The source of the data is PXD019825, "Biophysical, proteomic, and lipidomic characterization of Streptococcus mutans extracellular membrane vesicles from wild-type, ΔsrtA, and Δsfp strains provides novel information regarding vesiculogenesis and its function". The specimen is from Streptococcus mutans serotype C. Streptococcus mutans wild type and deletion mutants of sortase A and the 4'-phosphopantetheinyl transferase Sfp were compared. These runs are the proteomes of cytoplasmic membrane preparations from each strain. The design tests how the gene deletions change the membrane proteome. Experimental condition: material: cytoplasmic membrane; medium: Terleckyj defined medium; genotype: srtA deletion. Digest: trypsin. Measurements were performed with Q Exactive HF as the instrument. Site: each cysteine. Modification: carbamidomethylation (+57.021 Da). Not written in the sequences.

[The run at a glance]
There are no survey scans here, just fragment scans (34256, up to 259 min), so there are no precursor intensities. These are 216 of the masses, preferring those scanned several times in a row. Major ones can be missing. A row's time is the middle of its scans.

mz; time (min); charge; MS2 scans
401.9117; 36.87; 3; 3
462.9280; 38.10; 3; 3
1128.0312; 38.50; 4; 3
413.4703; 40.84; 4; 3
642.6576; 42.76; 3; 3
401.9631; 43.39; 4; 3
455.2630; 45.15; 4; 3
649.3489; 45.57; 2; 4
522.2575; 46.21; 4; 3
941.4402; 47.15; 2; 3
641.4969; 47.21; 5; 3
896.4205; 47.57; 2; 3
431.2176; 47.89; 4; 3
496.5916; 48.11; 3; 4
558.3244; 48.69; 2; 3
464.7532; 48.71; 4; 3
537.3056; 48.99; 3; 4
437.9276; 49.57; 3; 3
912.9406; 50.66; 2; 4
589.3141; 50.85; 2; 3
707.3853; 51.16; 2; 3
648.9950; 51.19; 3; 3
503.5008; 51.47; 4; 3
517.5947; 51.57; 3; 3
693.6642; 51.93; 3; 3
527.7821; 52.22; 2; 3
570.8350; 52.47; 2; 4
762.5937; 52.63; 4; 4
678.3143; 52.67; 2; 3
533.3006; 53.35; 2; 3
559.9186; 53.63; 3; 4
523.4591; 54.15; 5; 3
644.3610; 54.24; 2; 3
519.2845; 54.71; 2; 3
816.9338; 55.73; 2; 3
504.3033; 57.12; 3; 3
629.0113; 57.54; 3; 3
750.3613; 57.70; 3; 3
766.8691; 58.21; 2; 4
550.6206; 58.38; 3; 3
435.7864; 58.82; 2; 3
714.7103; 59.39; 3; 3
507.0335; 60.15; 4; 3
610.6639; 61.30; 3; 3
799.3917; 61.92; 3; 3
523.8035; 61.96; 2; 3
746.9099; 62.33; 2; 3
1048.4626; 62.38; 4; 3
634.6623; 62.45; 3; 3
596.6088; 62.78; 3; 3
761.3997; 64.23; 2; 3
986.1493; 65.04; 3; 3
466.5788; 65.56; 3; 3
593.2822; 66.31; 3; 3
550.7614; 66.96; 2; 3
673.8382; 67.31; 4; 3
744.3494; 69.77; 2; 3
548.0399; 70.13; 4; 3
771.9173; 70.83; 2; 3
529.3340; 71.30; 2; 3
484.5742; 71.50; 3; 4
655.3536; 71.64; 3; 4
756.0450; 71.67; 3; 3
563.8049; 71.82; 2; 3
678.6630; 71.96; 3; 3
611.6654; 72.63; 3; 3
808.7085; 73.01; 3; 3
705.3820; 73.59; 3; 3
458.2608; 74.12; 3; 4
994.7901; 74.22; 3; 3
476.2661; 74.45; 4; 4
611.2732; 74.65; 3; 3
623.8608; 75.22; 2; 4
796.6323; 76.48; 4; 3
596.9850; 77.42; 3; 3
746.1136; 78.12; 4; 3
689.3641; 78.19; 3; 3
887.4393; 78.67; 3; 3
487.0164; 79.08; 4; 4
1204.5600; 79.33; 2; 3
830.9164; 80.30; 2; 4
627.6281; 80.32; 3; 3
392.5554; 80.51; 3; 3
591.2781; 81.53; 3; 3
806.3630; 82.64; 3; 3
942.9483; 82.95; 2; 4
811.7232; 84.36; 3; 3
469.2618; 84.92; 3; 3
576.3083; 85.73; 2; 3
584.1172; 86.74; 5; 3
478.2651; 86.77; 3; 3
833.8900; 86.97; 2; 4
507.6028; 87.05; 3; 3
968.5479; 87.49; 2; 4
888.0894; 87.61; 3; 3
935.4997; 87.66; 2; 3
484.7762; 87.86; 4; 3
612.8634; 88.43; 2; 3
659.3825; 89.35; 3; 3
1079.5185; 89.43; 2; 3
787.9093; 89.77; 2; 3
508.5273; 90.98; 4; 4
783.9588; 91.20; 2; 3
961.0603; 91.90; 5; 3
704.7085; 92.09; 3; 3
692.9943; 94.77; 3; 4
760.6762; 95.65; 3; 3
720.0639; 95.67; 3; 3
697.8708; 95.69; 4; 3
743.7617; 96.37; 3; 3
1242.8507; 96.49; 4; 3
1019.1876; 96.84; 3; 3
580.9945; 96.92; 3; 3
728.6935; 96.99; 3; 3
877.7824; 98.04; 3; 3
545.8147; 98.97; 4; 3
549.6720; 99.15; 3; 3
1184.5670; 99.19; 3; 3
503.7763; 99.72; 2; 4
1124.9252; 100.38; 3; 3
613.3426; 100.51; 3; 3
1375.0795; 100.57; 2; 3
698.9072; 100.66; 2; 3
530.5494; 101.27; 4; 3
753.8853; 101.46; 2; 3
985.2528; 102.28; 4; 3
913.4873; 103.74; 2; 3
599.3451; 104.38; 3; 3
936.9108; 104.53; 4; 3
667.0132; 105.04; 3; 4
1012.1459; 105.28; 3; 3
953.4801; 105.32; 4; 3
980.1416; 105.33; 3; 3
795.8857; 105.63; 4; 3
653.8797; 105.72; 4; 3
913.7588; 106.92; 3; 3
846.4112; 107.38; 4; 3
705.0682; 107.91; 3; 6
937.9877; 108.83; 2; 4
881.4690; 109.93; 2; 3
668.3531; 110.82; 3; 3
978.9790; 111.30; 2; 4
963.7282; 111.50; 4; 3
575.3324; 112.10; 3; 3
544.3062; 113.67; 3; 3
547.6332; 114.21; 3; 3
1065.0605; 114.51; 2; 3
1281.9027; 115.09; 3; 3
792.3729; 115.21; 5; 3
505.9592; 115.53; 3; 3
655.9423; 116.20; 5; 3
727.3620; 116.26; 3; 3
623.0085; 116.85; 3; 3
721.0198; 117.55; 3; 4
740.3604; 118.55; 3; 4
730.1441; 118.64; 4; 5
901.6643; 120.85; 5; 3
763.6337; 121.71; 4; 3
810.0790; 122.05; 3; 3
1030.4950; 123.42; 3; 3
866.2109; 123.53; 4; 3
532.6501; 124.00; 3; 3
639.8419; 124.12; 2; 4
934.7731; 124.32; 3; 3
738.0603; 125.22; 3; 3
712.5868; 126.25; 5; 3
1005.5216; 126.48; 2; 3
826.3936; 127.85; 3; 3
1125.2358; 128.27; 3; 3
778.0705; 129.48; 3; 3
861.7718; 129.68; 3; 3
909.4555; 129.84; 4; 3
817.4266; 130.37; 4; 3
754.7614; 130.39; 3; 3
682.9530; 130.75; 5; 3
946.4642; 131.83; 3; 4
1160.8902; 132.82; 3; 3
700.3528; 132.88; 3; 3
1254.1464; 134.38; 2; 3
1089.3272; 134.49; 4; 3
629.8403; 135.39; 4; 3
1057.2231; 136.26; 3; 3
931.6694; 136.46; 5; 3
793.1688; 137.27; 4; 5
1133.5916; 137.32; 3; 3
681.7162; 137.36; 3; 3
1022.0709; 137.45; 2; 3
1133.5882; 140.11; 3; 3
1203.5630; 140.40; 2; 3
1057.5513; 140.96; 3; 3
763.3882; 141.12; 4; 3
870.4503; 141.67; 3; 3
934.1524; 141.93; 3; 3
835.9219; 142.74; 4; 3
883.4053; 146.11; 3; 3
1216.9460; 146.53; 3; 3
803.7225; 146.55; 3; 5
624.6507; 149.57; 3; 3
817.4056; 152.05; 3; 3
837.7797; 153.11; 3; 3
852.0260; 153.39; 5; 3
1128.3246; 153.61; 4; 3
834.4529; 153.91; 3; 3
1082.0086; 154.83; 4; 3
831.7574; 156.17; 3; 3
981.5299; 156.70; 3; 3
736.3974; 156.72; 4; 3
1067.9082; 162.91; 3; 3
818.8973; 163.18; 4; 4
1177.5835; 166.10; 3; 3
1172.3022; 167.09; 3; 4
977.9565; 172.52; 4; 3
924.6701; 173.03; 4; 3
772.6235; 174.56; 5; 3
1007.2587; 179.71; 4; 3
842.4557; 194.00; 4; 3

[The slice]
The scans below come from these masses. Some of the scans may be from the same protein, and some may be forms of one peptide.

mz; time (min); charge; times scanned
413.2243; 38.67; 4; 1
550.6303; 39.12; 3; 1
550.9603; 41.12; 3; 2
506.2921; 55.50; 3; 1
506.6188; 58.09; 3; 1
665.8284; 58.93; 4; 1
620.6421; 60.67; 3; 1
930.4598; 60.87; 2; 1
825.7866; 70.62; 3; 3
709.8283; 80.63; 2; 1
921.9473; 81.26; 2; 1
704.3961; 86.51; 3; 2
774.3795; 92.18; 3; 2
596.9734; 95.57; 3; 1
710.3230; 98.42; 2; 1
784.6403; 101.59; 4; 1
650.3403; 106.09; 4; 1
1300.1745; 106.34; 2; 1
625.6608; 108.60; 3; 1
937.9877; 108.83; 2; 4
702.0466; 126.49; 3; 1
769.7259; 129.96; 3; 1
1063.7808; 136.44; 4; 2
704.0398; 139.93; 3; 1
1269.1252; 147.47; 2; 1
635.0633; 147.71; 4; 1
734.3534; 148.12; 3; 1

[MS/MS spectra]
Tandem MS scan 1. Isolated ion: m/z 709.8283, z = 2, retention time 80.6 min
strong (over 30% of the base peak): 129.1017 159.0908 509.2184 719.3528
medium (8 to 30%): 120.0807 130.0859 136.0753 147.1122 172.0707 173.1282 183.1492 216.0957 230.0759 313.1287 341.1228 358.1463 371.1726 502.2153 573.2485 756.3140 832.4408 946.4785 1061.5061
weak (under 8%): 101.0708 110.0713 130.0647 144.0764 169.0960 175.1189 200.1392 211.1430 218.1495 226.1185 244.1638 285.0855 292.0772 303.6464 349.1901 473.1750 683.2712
Match: NGWDNLPICMAK
Match confidence: 99%
Source protein: Formate--tetrahydrofolate ligase (fhs, Q59925)
Annotated peaks: y6 = 719.3528, immonium W = 159.0908, y1-H2O = 129.1017, y4 = 509.2184, y9 = 1061.5061, y1 = 147.1122, internal-PIC = 371.1726, b3 = 358.1463, y8 = 946.4785, y1-NH3 = 130.0859, internal-PICM = 502.2153, y7 = 832.4408, internal-PICMA = 573.2485, b2 = 172.0707, b3-NH3 = 341.1228, internal-LP-CO = 183.1492, internal-DN = 230.0759, b6-NH3 = 683.2712, y3 = 349.1901, b4 = 473.1750, y2 = 218.1495, internal-LP = 211.1430, internal-CM = 292.0772, y2-H2O = 200.1392, a2 = 144.0764

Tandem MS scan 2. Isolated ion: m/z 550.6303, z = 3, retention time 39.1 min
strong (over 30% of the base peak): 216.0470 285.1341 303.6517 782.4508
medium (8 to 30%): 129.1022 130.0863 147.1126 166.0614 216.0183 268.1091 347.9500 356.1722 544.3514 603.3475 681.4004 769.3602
Match: FHAVENAVTHNGLLK
Match confidence: 99%
Source protein: Aminopeptidase (pepC, Q8DVL5)
Annotated peaks: b2 = 285.1341, y7 = 782.4508, y1 = 147.1126, b3 = 356.1722, y1-NH3 = 130.0863, y1-H2O = 129.1022, y6 = 681.4004, b7 = 769.3602, y5 = 544.3514

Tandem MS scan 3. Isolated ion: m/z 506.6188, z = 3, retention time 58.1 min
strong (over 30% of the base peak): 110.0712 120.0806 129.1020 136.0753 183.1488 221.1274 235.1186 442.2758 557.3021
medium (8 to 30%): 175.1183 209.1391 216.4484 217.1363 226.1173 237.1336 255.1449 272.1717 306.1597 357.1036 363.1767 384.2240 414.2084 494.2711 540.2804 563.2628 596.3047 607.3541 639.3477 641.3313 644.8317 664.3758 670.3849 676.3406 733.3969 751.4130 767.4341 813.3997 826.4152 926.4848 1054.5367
Match: HVTVGLGSPIN[Deamidated]GIPR
Match confidence: 99%
Source protein: Formate--tetrahydrofolate ligase (fhs, Q59925)
Annotated peaks: y5 = 557.3021, immonium H = 110.0712, y4 = 442.2758, y6 = 670.3849, b5 = 494.2711, y7 = 767.4341, b8-H2O = 733.3969, b2 = 237.1336, y1 = 175.1183, a2 = 209.1391, b7 = 664.3758, y2-NH3 = 255.1449, b8 = 751.4130, b6 = 607.3541, y7++ = 384.2240, y5-NH3 = 540.2804, y2 = 272.1717

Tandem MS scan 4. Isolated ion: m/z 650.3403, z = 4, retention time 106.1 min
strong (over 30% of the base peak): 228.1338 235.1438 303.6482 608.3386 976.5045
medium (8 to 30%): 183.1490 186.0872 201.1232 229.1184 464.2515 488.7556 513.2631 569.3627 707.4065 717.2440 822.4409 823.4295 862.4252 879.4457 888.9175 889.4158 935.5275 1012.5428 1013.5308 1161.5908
Match: YVGLNLSDYVSIINAPTADKPYGK
Match confidence: 60%
Also possible: another sequence or form, 40%
Source protein: Aminopeptidase (pepC, Q8DVL5), if the peptide is right
Annotated peaks: y9 = 976.5045, a2 = 235.1438, y8 = 879.4457, y9++ = 488.7556, y11 = 1161.5908, y4 = 464.2515, b8 = 862.4252, internal-PTADK = 513.2631

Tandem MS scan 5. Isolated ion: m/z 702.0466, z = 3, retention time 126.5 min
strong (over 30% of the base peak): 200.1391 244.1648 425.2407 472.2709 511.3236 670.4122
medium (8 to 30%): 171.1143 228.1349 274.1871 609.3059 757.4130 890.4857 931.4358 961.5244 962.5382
Match: LGAGFIVALTGDVM[Oxidation]TMPGLPK
Match confidence: 35%
Also possible: LGAGFIVALTGDVMTM[Oxidation]PGLPK, 25%; another sequence or form, 40%
The site of the modification is ambiguous.
Source protein: Formate--tetrahydrofolate ligase (fhs, Q59925), if the peptide is right
Annotated peaks (first sequence): y2 = 244.1648, y5 = 511.3236, b2 = 171.1143

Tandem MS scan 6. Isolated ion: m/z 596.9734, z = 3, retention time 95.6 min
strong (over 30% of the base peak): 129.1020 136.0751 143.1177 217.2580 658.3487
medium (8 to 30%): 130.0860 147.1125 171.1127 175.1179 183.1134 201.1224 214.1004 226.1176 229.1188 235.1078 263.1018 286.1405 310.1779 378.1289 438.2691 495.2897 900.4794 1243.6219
Match: LGIDFDDLELYGKYK
Match confidence: 99%
Source protein: a variant or close relative of Formate--tetrahydrofolate ligase (fhs, Q59925)
Annotated peaks: y1-H2O = 129.1020, immonium Y = 136.0751, a2 = 143.1177, y5 = 658.3487, internal-DF-CO = 235.1078, y7 = 900.4794, b2 = 171.1127, y1 = 147.1125, y1-NH3 = 130.0860, internal-DFD = 378.1289, internal-ID-CO = 201.1224, y4 = 495.2897, internal-DF = 263.1018, internal-GID = 286.1405, y10 = 1243.6219, internal-ID = 229.1188, y2 = 310.1779, y3 = 438.2691

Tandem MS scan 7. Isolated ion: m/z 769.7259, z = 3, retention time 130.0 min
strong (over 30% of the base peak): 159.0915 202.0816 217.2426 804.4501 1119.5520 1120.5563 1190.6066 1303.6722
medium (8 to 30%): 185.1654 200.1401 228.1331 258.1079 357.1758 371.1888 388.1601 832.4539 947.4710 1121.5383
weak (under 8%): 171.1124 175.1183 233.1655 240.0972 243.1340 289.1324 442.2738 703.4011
Match: SNWFLEQVIATADEELASRK
Match confidence: 90%
Source protein: Aminopeptidase (pepC, Q8DVL5)
Annotated peaks: immonium W = 159.0915, y11 = 1190.6066, y12 = 1303.6722, b2 = 202.0816, y10 M+1 = 1120.5563, y10 = 1119.5520, b3 = 388.1601, internal-EQ = 258.1079, y8 = 947.4710, y7 = 832.4539, internal-EQV = 357.1758, internal-LEQ = 371.1888, internal-QV = 228.1331, internal-QV-CO = 200.1401, internal-LE = 243.1340, y6 = 703.4011, internal-EQ-H2O = 240.0972

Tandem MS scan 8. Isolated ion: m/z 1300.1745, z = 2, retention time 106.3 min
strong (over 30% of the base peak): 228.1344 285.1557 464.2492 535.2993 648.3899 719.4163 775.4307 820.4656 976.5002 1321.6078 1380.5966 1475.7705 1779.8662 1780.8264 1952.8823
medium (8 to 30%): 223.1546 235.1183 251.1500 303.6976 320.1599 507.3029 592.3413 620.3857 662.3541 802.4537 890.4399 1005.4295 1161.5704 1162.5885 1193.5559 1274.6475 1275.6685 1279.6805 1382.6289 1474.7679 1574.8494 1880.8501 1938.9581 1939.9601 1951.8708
Match: YVGLNLSDYVSIIN[Deamidated]APTADKPYGK
Match confidence: 75%
Also possible: another sequence or form, 25%
Source protein: Aminopeptidase (pepC, Q8DVL5), if the peptide is right
Annotated peaks: y9 = 976.5002, y14 = 1475.7705, internal-GLN = 285.1557, y4 = 464.2492, y18 = 1939.9601, y15 = 1574.8494, y12 = 1275.6685, y5 = 592.3413, b3 = 320.1599, y11 = 1162.5885

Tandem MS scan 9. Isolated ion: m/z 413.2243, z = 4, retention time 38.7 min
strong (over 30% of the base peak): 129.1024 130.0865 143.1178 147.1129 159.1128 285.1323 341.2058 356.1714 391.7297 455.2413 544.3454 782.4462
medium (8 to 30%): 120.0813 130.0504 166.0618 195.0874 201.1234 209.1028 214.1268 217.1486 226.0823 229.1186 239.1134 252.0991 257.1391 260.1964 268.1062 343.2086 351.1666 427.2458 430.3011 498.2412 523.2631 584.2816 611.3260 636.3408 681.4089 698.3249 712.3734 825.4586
The same neutral mass as scan 2, in a different charge state and at about the same time. Shared peaks include scan 2's b2, b3, y1, y5, y6 and y7.
Match: FHAVENAVTHNGLLK
Match confidence: 99%
Source protein: Aminopeptidase (pepC, Q8DVL5)
Annotated peaks: b3 = 356.1714, b2 = 285.1323, y7++ = 391.7297, y1-H2O = 129.1024, y1-NH3 = 130.0865, y1 = 147.1129, y5 = 544.3454, b4 = 455.2413, y7 = 782.4462, y6++ = 341.2058, b5 = 584.2816, internal-TH = 239.1134, y6 = 681.4089, y2 = 260.1964, b6 = 698.3249, immonium F = 120.0813, internal-VT = 201.1234, internal-VE = 229.1186, a2 = 257.1391, y4 = 430.3011, a4 = 427.2458, internal-HA = 209.1028

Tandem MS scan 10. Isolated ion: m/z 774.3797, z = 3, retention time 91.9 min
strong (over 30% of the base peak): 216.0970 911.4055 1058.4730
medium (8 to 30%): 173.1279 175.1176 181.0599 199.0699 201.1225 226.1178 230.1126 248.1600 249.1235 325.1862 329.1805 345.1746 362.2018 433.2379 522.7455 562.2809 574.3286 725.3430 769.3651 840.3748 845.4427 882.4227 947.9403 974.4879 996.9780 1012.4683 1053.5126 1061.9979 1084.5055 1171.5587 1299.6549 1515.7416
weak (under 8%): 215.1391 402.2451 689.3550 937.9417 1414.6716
Match: SQLTQTFTDKLFADYEANTK
Match confidence: 99%
Source protein: Aminopeptidase (pepC, Q8DVL5)
Annotated peaks: b2 = 216.0970, y9 = 1058.4730, y8 = 911.4055, y4 = 433.2379, y6 = 725.3430, y7 = 840.3748, y10 = 1171.5587, y3 = 362.2018, internal-TQ = 230.1126, b3 = 329.1805, b2-NH3 = 199.0699, y18++ = 1053.5126, y5 = 562.2809, y2 = 248.1600, y3-NH3 = 345.1746, y15++ = 882.4227, y17++ = 996.9780, y11 = 1299.6549, internal-TF = 249.1235, y12 = 1414.6716, internal-LT = 215.1391, y16-NH3++ = 937.9417

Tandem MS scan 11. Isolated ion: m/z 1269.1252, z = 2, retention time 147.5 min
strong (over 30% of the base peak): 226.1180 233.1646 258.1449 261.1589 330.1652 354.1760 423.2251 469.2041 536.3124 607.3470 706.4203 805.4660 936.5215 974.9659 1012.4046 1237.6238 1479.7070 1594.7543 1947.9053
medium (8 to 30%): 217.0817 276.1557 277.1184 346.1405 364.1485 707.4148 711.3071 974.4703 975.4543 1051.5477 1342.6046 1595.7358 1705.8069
Match: FLLDTPQQDGGQWDMVVALFEK
Match confidence: 99%
Source protein: Aminopeptidase (pepC, Q8DVL5)
Annotated peaks: y3 = 423.2251, a2 = 233.1646, b2 = 261.1589, y6 = 706.4203, y5 = 607.3470, y4 = 536.3124, internal-PQ = 226.1180, internal-PQQD = 469.2041, y13 = 1479.7070, y17 = 1947.9053, y8 = 936.5215, y14 = 1594.7543, internal-PQQ = 354.1760, y10 = 1237.6238, y17++ M+1 = 974.9659, internal-LDT = 330.1652, y2-H2O = 258.1449, y7 = 805.4660, y2 = 276.1557, y9 = 1051.5477, y17++ = 974.4703, y15-NH3 = 1705.8069, internal-DMV = 346.1405, internal-FE = 277.1184, internal-DT = 217.0817

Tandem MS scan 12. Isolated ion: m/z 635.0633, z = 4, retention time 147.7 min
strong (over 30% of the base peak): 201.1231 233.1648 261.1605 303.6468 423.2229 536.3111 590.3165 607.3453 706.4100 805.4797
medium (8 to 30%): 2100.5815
Same neutral mass as scan 11, in a different charge state and at about the same time. The peaks in common include scan 11's b2, y3, y4, y5, y6 and y7.
Match: FLLDTPQQDGGQWDMVVALFEK
Match confidence: 90%
Source protein: Aminopeptidase (pepC, Q8DVL5)
Annotated peaks: y6 = 706.4100, b2 = 261.1605, y5 = 607.3453, y4 = 536.3111, a2 = 233.1648, y3 = 423.2229, b5 = 590.3165, y7 = 805.4797

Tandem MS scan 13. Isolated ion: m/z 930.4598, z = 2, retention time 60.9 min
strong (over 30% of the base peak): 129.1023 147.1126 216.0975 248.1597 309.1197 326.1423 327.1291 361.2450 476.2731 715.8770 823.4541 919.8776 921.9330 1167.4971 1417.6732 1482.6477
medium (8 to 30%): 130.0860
Match: QSQVENDHVFSIDLTK
Match confidence: 90%
Source protein: Aminopeptidase (pepC, Q8DVL5)
Annotated peaks: y7 = 823.4541, y2 = 248.1597, y1 = 147.1126, b13-NH3 = 1482.6477, b3-NH3 = 327.1291, b10-NH3 = 1167.4971, b2 = 216.0975, y4 = 476.2731, y3 = 361.2450, b3-H2O = 326.1423, y1-H2O = 129.1023, y1-NH3 = 130.0860

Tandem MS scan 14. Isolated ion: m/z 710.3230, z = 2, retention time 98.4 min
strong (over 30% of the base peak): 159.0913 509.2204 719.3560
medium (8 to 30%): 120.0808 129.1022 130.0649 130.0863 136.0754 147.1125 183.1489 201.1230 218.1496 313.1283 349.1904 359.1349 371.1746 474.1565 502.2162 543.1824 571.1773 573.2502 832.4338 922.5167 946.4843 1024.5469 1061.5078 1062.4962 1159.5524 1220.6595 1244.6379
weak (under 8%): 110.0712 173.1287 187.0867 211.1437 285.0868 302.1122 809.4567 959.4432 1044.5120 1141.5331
Relative to scan 1, the neutral mass is about 0.99 Da heavier. Recurring here: scan 1's y1, y2, y3, y4, y6, y7, y8 and y9. Shifted by that mass: scan 1's b3 to 359.1349, b4 to 474.1565.
Match: N[Deamidated]GWDNLPICMAK
Match confidence: 95%
Source protein: Formate--tetrahydrofolate ligase (fhs, Q59925)
Annotated peaks: y6 = 719.3560, immonium W = 159.0913, y4 = 509.2204, y1-H2O = 129.1022, y1 = 147.1125, internal-PIC = 371.1746, y9 = 1061.5078, y1-NH3 = 130.0863, y8 = 946.4843, y7 = 832.4338, b4 = 474.1565, y3 = 349.1904, y2-NH3 = 201.1230, internal-LP-CO = 183.1489, internal-PICMA = 573.2502, internal-PICM = 502.2162, b3 = 359.1349, y2 = 218.1496, b5-NH3 = 571.1773, internal-WD = 302.1122, internal-LP = 211.1437

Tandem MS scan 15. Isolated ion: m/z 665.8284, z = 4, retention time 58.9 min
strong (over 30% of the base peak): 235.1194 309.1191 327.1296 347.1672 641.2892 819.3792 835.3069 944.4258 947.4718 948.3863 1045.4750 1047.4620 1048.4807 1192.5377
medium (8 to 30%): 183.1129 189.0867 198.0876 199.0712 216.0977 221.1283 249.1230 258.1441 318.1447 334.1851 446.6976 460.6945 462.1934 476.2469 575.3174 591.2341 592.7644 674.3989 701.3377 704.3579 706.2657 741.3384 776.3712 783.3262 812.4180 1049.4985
Match: QSQVENDHVFSIDLTKDEVSNQK
Match confidence: 90%
Source protein: Aminopeptidase (pepC, Q8DVL5)
Annotated peaks: y7 = 819.3792, b3-NH3 = 327.1296, y8 = 947.4718, b8-H2O++ = 460.6945, b10++ = 592.7644, y4 = 476.2469, b13-H2O++ = 741.3384, b7-H2O = 783.3262, y14++ = 812.4180, y6 = 704.3579, b2 = 216.0977, b2-NH3 = 199.0712, y2-NH3 = 258.1441, b2-H2O = 198.0876, y5 = 575.3174

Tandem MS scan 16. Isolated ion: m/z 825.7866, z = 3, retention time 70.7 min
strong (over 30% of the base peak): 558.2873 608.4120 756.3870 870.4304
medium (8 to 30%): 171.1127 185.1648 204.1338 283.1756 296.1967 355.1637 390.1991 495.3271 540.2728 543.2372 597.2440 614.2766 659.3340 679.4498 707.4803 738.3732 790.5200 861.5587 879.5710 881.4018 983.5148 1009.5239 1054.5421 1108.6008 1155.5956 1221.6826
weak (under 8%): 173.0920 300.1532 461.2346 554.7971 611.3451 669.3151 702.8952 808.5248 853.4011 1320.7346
Match: AVEENAPGKLVLVTAINPTPAGEGK
Match confidence: 99%
Source protein: Formate--tetrahydrofolate ligase (fhs, Q59925)
Annotated peaks: y6 = 558.2873, y8 = 756.3870, y9 = 870.4304, internal-PGKLVL = 608.4120, y10 = 983.5148, b6 = 614.2766, y12 = 1155.5956, b11 = 1108.6008, b2 = 171.1127, internal-PGKLV = 495.3271, y11 = 1054.5421, b10 = 1009.5239, b12 = 1221.6826, internal-PGK = 283.1756, y8-H2O = 738.3732, y4 = 390.1991, y7 = 659.3340, y6-H2O = 540.2728, y2 = 204.1338, b6-NH3 = 597.2440, b5 = 543.2372, b3 = 300.1532, b13 = 1320.7346, b12++ = 611.3451, y9-NH3 = 853.4011, internal-TA = 173.0920, y5 = 461.2346, b14-NH3++ = 702.8952, b11++ = 554.7971

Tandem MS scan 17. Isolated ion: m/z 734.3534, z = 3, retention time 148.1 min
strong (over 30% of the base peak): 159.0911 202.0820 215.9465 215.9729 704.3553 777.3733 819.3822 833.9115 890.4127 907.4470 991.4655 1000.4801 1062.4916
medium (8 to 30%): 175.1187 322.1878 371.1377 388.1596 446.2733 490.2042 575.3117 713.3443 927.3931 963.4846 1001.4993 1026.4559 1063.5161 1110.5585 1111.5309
Match: SNWFLEQVIATADEELASR and a sodium ion in place of a proton (+21.982 Da), position not fixed by the fragments
Match confidence: 90%
Source protein: Aminopeptidase (pepC, Q8DVL5)
Annotated peaks: y16++ = 907.4470, immonium W = 159.0911, y15++ = 833.9115, y7 = 819.3822, y6 = 704.3553, y9 = 991.4655, y17++ = 1000.4801, y10 = 1062.4916, b2 = 202.0820, y8 = 890.4127, y14++ = 777.3733, y4 = 446.2733, b3 = 388.1596, b8 = 1026.4559, b7 = 927.3931, y1 = 175.1187, y5 = 575.3117, b3-NH3 = 371.1377

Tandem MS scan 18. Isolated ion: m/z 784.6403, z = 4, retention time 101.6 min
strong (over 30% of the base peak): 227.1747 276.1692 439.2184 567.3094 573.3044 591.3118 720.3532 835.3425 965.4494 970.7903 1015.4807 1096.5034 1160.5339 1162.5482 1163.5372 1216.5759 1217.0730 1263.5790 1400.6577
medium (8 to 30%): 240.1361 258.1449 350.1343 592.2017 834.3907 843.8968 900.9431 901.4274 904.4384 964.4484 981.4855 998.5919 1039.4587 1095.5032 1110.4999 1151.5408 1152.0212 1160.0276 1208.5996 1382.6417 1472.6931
Match: LISDFKLENFELSQAHTFFWDKYEK
Match confidence: 90%
Source protein: Aminopeptidase (pepC, Q8DVL5)
Annotated peaks: b2 = 227.1747, y4 = 567.3094, y19++ M+1 = 1217.0730, y9 = 1263.5790, y7 = 1015.4807, y3 = 439.2184, y10 = 1400.6577, y8 = 1162.5482, y19++ = 1216.5759, y2-H2O = 258.1449, internal-SDF = 350.1343, y13++ = 843.8968, y17++ = 1095.5032, y10-H2O = 1382.6417, y18++ = 1160.0276

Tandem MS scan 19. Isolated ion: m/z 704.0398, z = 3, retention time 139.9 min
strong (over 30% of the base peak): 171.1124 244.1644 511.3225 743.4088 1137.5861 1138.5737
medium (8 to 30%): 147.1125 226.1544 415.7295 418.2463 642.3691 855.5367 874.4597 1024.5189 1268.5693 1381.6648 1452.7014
Match: LGAGFIVALTGDVMTMPGLPK, carrying a sodium ion in place of a proton (+21.982 Da) at an undetermined site
Match confidence: 90%
Source protein: Formate--tetrahydrofolate ligase (fhs, Q59925)
Annotated peaks: y2 = 244.1644, y5 = 511.3225, b12 = 1137.5861, b2 = 171.1124, y7 = 743.4088, y1 = 147.1125, y2-H2O = 226.1544

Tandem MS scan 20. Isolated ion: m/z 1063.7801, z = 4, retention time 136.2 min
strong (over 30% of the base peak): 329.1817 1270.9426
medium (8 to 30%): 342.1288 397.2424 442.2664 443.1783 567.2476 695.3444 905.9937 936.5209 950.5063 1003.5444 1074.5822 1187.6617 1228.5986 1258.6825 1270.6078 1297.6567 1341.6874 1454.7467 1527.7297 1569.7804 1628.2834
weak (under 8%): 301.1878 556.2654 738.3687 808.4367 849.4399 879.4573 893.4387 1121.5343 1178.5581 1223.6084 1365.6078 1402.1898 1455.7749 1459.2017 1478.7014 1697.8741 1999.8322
Match: no reliable match

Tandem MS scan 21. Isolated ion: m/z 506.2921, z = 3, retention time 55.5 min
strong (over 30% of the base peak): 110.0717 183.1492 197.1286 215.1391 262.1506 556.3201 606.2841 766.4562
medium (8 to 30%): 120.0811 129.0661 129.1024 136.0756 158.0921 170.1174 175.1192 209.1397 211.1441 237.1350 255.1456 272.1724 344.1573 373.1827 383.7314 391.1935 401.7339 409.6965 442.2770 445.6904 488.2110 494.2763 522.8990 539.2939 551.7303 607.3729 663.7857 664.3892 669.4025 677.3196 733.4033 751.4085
Compared with scan 3, this peptide measures about 0.98 Da lighter. Recurring here: scan 3's b2, b5, b8, y1, y2 and y4. Moved by the same mass, divided by the ion's charge: that scan's y5 to 556.3201, y6 to 669.4025, y7 to 766.4562, y7++ to 383.7314.
Match: HVTVGLGSPINGIPR
Match confidence: 99%
Source protein: Formate--tetrahydrofolate ligase (fhs, Q59925)
Annotated peaks: y5 = 556.3201, y7 = 766.4562, immonium H = 110.0717, internal-PI-CO = 183.1492, b5 = 494.2763, y6 = 669.4025, y1 = 175.1192, y2 = 272.1724, b2 = 237.1350, b8-H2O = 733.4033, y2-NH3 = 255.1456, y4 = 442.2770, b8 = 751.4085, a2 = 209.1397, y7++ = 383.7314, y5-NH3 = 539.2939, internal-PI = 211.1441, y1-NH3 = 158.0921

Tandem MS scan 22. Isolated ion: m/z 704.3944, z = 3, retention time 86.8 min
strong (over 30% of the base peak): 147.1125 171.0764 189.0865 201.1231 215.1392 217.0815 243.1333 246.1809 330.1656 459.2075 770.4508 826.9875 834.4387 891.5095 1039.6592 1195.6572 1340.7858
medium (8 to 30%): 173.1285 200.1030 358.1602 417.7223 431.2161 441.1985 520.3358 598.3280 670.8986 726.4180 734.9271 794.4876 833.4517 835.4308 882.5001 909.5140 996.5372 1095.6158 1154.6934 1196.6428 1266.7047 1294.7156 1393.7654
Match: TDIEIAQSVDLRPITNVVK
Match confidence: 99%
Source protein: Formate--tetrahydrofolate ligase (fhs, Q59925)
Annotated peaks: y14++ = 770.4508, b2 = 217.0815, internal-IE = 243.1333, b4 = 459.2075, b3 = 330.1656, y15++ = 826.9875, internal-IT = 215.1392, y2 = 246.1809, y1 = 147.1125, y16++ = 891.5095, y9 = 1039.6592, a2 = 189.0865, y12 = 1340.7858, y3++ = 173.1285, y13++ = 734.9271, y9++ = 520.3358, y12++ = 670.8986, internal-AQ = 200.1030, b4-H2O = 441.1985, y10 = 1154.6934, y13-NH3++ = 726.4180, a4 = 431.2161, internal-DIE = 358.1602, y16-H2O++ = 882.5001

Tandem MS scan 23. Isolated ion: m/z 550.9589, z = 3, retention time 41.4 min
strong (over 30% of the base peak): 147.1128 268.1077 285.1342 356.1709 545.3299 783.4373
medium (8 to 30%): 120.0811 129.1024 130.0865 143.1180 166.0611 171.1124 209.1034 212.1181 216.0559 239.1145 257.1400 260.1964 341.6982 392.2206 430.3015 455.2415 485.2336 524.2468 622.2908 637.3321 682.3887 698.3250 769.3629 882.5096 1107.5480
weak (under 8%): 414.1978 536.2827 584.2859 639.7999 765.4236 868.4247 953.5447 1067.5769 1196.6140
Against scan 2, this peptide measures about 0.99 Da heavier. Recurring here: that scan's b2, b3, b7 and y1. Moved by the same mass: that scan's y5 to 545.3299, y6 to 682.3887, y7 to 783.4373.
Match: FHAVENAVTHN[Deamidated]GLLK
Match confidence: 99%
Source protein: Aminopeptidase (pepC, Q8DVL5)
Annotated peaks: b2 = 285.1342, y7 = 783.4373, y5 = 545.3299, b3 = 356.1709, y1 = 147.1128, y6 = 682.3887, b7 = 769.3629, y1-NH3 = 130.0865, a2 = 257.1400, y1-H2O = 129.1024, y4 = 430.3015, internal-AV-CO = 143.1180, b6 = 698.3250, y2 = 260.1964, internal-AV = 171.1124, y8 = 882.5096, immonium F = 120.0811, y7++ = 392.2206, y6++ = 341.6982, b4 = 455.2415, internal-TH = 239.1145, internal-HA = 209.1034, y9 = 953.5447, b12++ = 639.7999, b5 = 584.2859, y10 = 1067.5769, y7-H2O = 765.4236, internal-AVEN = 414.1978, y11 = 1196.6140, b8 = 868.4247

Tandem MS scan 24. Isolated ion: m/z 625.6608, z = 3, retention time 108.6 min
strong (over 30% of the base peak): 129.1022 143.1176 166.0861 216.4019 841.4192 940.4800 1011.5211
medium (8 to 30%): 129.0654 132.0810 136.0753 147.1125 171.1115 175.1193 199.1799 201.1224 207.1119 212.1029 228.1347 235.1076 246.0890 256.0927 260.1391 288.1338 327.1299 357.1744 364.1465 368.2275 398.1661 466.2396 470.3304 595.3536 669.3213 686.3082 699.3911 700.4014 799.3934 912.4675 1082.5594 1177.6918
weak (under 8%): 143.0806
Match: KPAALNMDVAADGTALGLF
Match confidence: 90%
Source protein: Formate--tetrahydrofolate ligase (fhs, Q59925)
Annotated peaks: y1 = 166.0861, b8 = 841.4192, b10 = 1011.5211, b9 = 940.4800, b6 = 595.3536, b11 = 1082.5594, b14-H2O++ = 669.3213, internal-DVAA = 357.1744, b4 = 368.2275

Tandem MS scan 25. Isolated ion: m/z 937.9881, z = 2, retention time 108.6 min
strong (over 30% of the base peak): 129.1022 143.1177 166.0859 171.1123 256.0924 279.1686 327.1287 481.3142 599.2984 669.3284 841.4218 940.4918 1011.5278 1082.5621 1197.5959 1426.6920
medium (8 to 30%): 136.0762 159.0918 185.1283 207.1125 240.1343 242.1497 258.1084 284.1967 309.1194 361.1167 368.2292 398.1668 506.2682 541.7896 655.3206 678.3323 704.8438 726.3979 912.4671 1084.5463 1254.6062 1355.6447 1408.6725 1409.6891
The same neutral mass as scan 24, at another charge and at about the same time. The peaks in common include that scan's b4, b8, b9, b10, b11 and y1.
Match: KPAALNMDVAADGTALGLF
Match confidence: 99%
Source protein: Formate--tetrahydrofolate ligase (fhs, Q59925)
Annotated peaks: b10 = 1011.5278, b11 = 1082.5621, b9 = 940.4918, b8 = 841.4218, b14-H2O++ = 669.3284, y1 = 166.0859, b12 = 1197.5959, b15 = 1426.6920, internal-VA-CO = 143.1177, internal-VA = 171.1123, y2 = 279.1686, b5 = 481.3142, b12++ = 599.2984, internal-LGL = 284.1967, b15-H2O++ = 704.8438, internal-VAA = 242.1497, b13 = 1254.6062, b14 = 1355.6447, internal-AL = 185.1283, b14++ = 678.3323, b10++ = 506.2682, b7 = 726.3979, internal-AAD = 258.1084, internal-PAA = 240.1343, internal-NMD = 361.1167, b4 = 368.2292, b15-H2O = 1408.6725, b11++ = 541.7896

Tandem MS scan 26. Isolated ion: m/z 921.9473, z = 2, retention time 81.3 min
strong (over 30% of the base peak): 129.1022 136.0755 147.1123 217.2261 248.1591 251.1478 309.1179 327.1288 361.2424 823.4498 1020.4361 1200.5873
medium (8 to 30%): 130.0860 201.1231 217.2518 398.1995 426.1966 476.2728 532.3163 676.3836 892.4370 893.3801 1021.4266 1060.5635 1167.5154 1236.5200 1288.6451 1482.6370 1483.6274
Relative to scan 13, the neutral mass is about 17.02 Da lighter. Shared peaks include scan 13's y1, y2, y3, y4 and y7.
Match: [Gln->pyro-Glu]-QSQVENDHVFSIDLTK
Match confidence: 99%
Source protein: Aminopeptidase (pepC, Q8DVL5)
Annotated peaks: b3 = 327.1288, y2 = 248.1591, y7 = 823.4498, b3-H2O = 309.1179, y1-H2O = 129.1022, y3 = 361.2424, b9 = 1020.4361, y1 = 147.1123, b13 = 1482.6370, b4 = 426.1966, y1-NH3 = 130.0860, y11 = 1288.6451, y6 = 676.3836, y4 = 476.2728, b11-H2O = 1236.5200, internal-SI = 201.1231, a4 = 398.1995

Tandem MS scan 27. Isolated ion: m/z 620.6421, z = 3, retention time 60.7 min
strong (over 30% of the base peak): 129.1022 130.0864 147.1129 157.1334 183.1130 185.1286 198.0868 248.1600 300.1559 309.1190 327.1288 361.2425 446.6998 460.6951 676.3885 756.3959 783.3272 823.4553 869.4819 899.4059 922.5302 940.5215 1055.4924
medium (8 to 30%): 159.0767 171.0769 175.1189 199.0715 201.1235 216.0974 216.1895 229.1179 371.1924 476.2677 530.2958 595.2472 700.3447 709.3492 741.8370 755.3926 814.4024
Same neutral mass as scan 13, at another charge and at about the same time. Shared peaks include that scan's b2, y1, y2, y3, y4 and y7.
Match: QSQVENDHVFSIDLTK
Match confidence: 99%
Source protein: Aminopeptidase (pepC, Q8DVL5)
Annotated peaks: y7 = 823.4553, y2 = 248.1600, y1-H2O = 129.1022, b3-NH3 = 327.1288, y1 = 147.1129, b7-H2O = 783.3272, y3 = 361.2425, y8 = 922.5302, y1-NH3 = 130.0864, b8-H2O++ = 460.6951, y6 = 676.3885, internal-SI-H2O = 183.1130, b2-H2O = 198.0868, b2 = 216.0974, y4 = 476.2677, y12-H2O++ = 700.3447, y9++ = 530.2958, internal-VE = 229.1179, y12++ = 709.3492, internal-SI = 201.1235, y14-NH3++ = 814.4024, b13-NH3++ = 741.8370, b2-NH3 = 199.0715

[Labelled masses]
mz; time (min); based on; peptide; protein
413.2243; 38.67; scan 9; FHAVENAVTHNGLLK; pepC
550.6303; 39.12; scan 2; FHAVENAVTHNGLLK; pepC
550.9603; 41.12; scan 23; FHAVENAVTHN[Deamidated]GLLK; pepC
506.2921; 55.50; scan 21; HVTVGLGSPINGIPR; fhs
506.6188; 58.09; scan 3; HVTVGLGSPIN[Deamidated]GIPR; fhs
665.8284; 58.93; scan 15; QSQVENDHVFSIDLTKDEVSNQK; pepC
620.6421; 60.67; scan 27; QSQVENDHVFSIDLTK; pepC
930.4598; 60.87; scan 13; QSQVENDHVFSIDLTK; pepC
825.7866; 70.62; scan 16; AVEENAPGKLVLVTAINPTPAGEGK; fhs
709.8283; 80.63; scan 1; NGWDNLPICMAK; fhs
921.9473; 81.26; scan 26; [Gln->pyro-Glu]-QSQVENDHVFSIDLTK; pepC
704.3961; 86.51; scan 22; TDIEIAQSVDLRPITNVVK; fhs
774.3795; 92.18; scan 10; SQLTQTFTDKLFADYEANTK; pepC
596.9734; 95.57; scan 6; LGIDFDDLELYGKYK; a variant or close relative of fhs
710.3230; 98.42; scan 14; N[Deamidated]GWDNLPICMAK; fhs
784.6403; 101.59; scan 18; LISDFKLENFELSQAHTFFWDKYEK; pepC
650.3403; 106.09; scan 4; YVGLNLSDYVSIINAPTADKPYGK (uncertain); pepC, if the peptide is right
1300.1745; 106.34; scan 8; YVGLNLSDYVSIIN[Deamidated]APTADKPYGK (uncertain); pepC, if the peptide is right
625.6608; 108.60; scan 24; KPAALNMDVAADGTALGLF; fhs
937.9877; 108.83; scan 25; KPAALNMDVAADGTALGLF; fhs
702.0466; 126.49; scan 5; LGAGFIVALTGDVM[Oxidation]TMPGLPK (only a guess); fhs, if the peptide is right
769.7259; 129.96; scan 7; SNWFLEQVIATADEELASRK; pepC
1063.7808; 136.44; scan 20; no label; -
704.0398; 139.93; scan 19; LGAGFIVALTGDVMTMPGLPK with a sodium ion in place of a proton (+21.982 Da) (unlocalised); fhs
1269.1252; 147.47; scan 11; FLLDTPQQDGGQWDMVVALFEK; pepC
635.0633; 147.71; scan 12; FLLDTPQQDGGQWDMVVALFEK; pepC
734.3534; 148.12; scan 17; SNWFLEQVIATADEELASR plus a sodium ion in place of a proton (+21.982 Da), site not determined; pepC

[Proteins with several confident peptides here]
- Scans 1, 3, 6, 14, 16, 19, 21, 22, 24 and 25: 7 peptides of Formate--tetrahydrofolate ligase (fhs, Q59925) or of its close relatives. Scan 5 may belong here too.
- Scans 2, 7, 9, 10, 11, 12, 13, 15, 17, 18, 23, 26 and 27: 8 peptides of Aminopeptidase (pepC, Q8DVL5). These scans cover residues 2-36, 42-64, 82-126 and 129-150 of its 444 residues. Scans 4 and 8 may belong here too.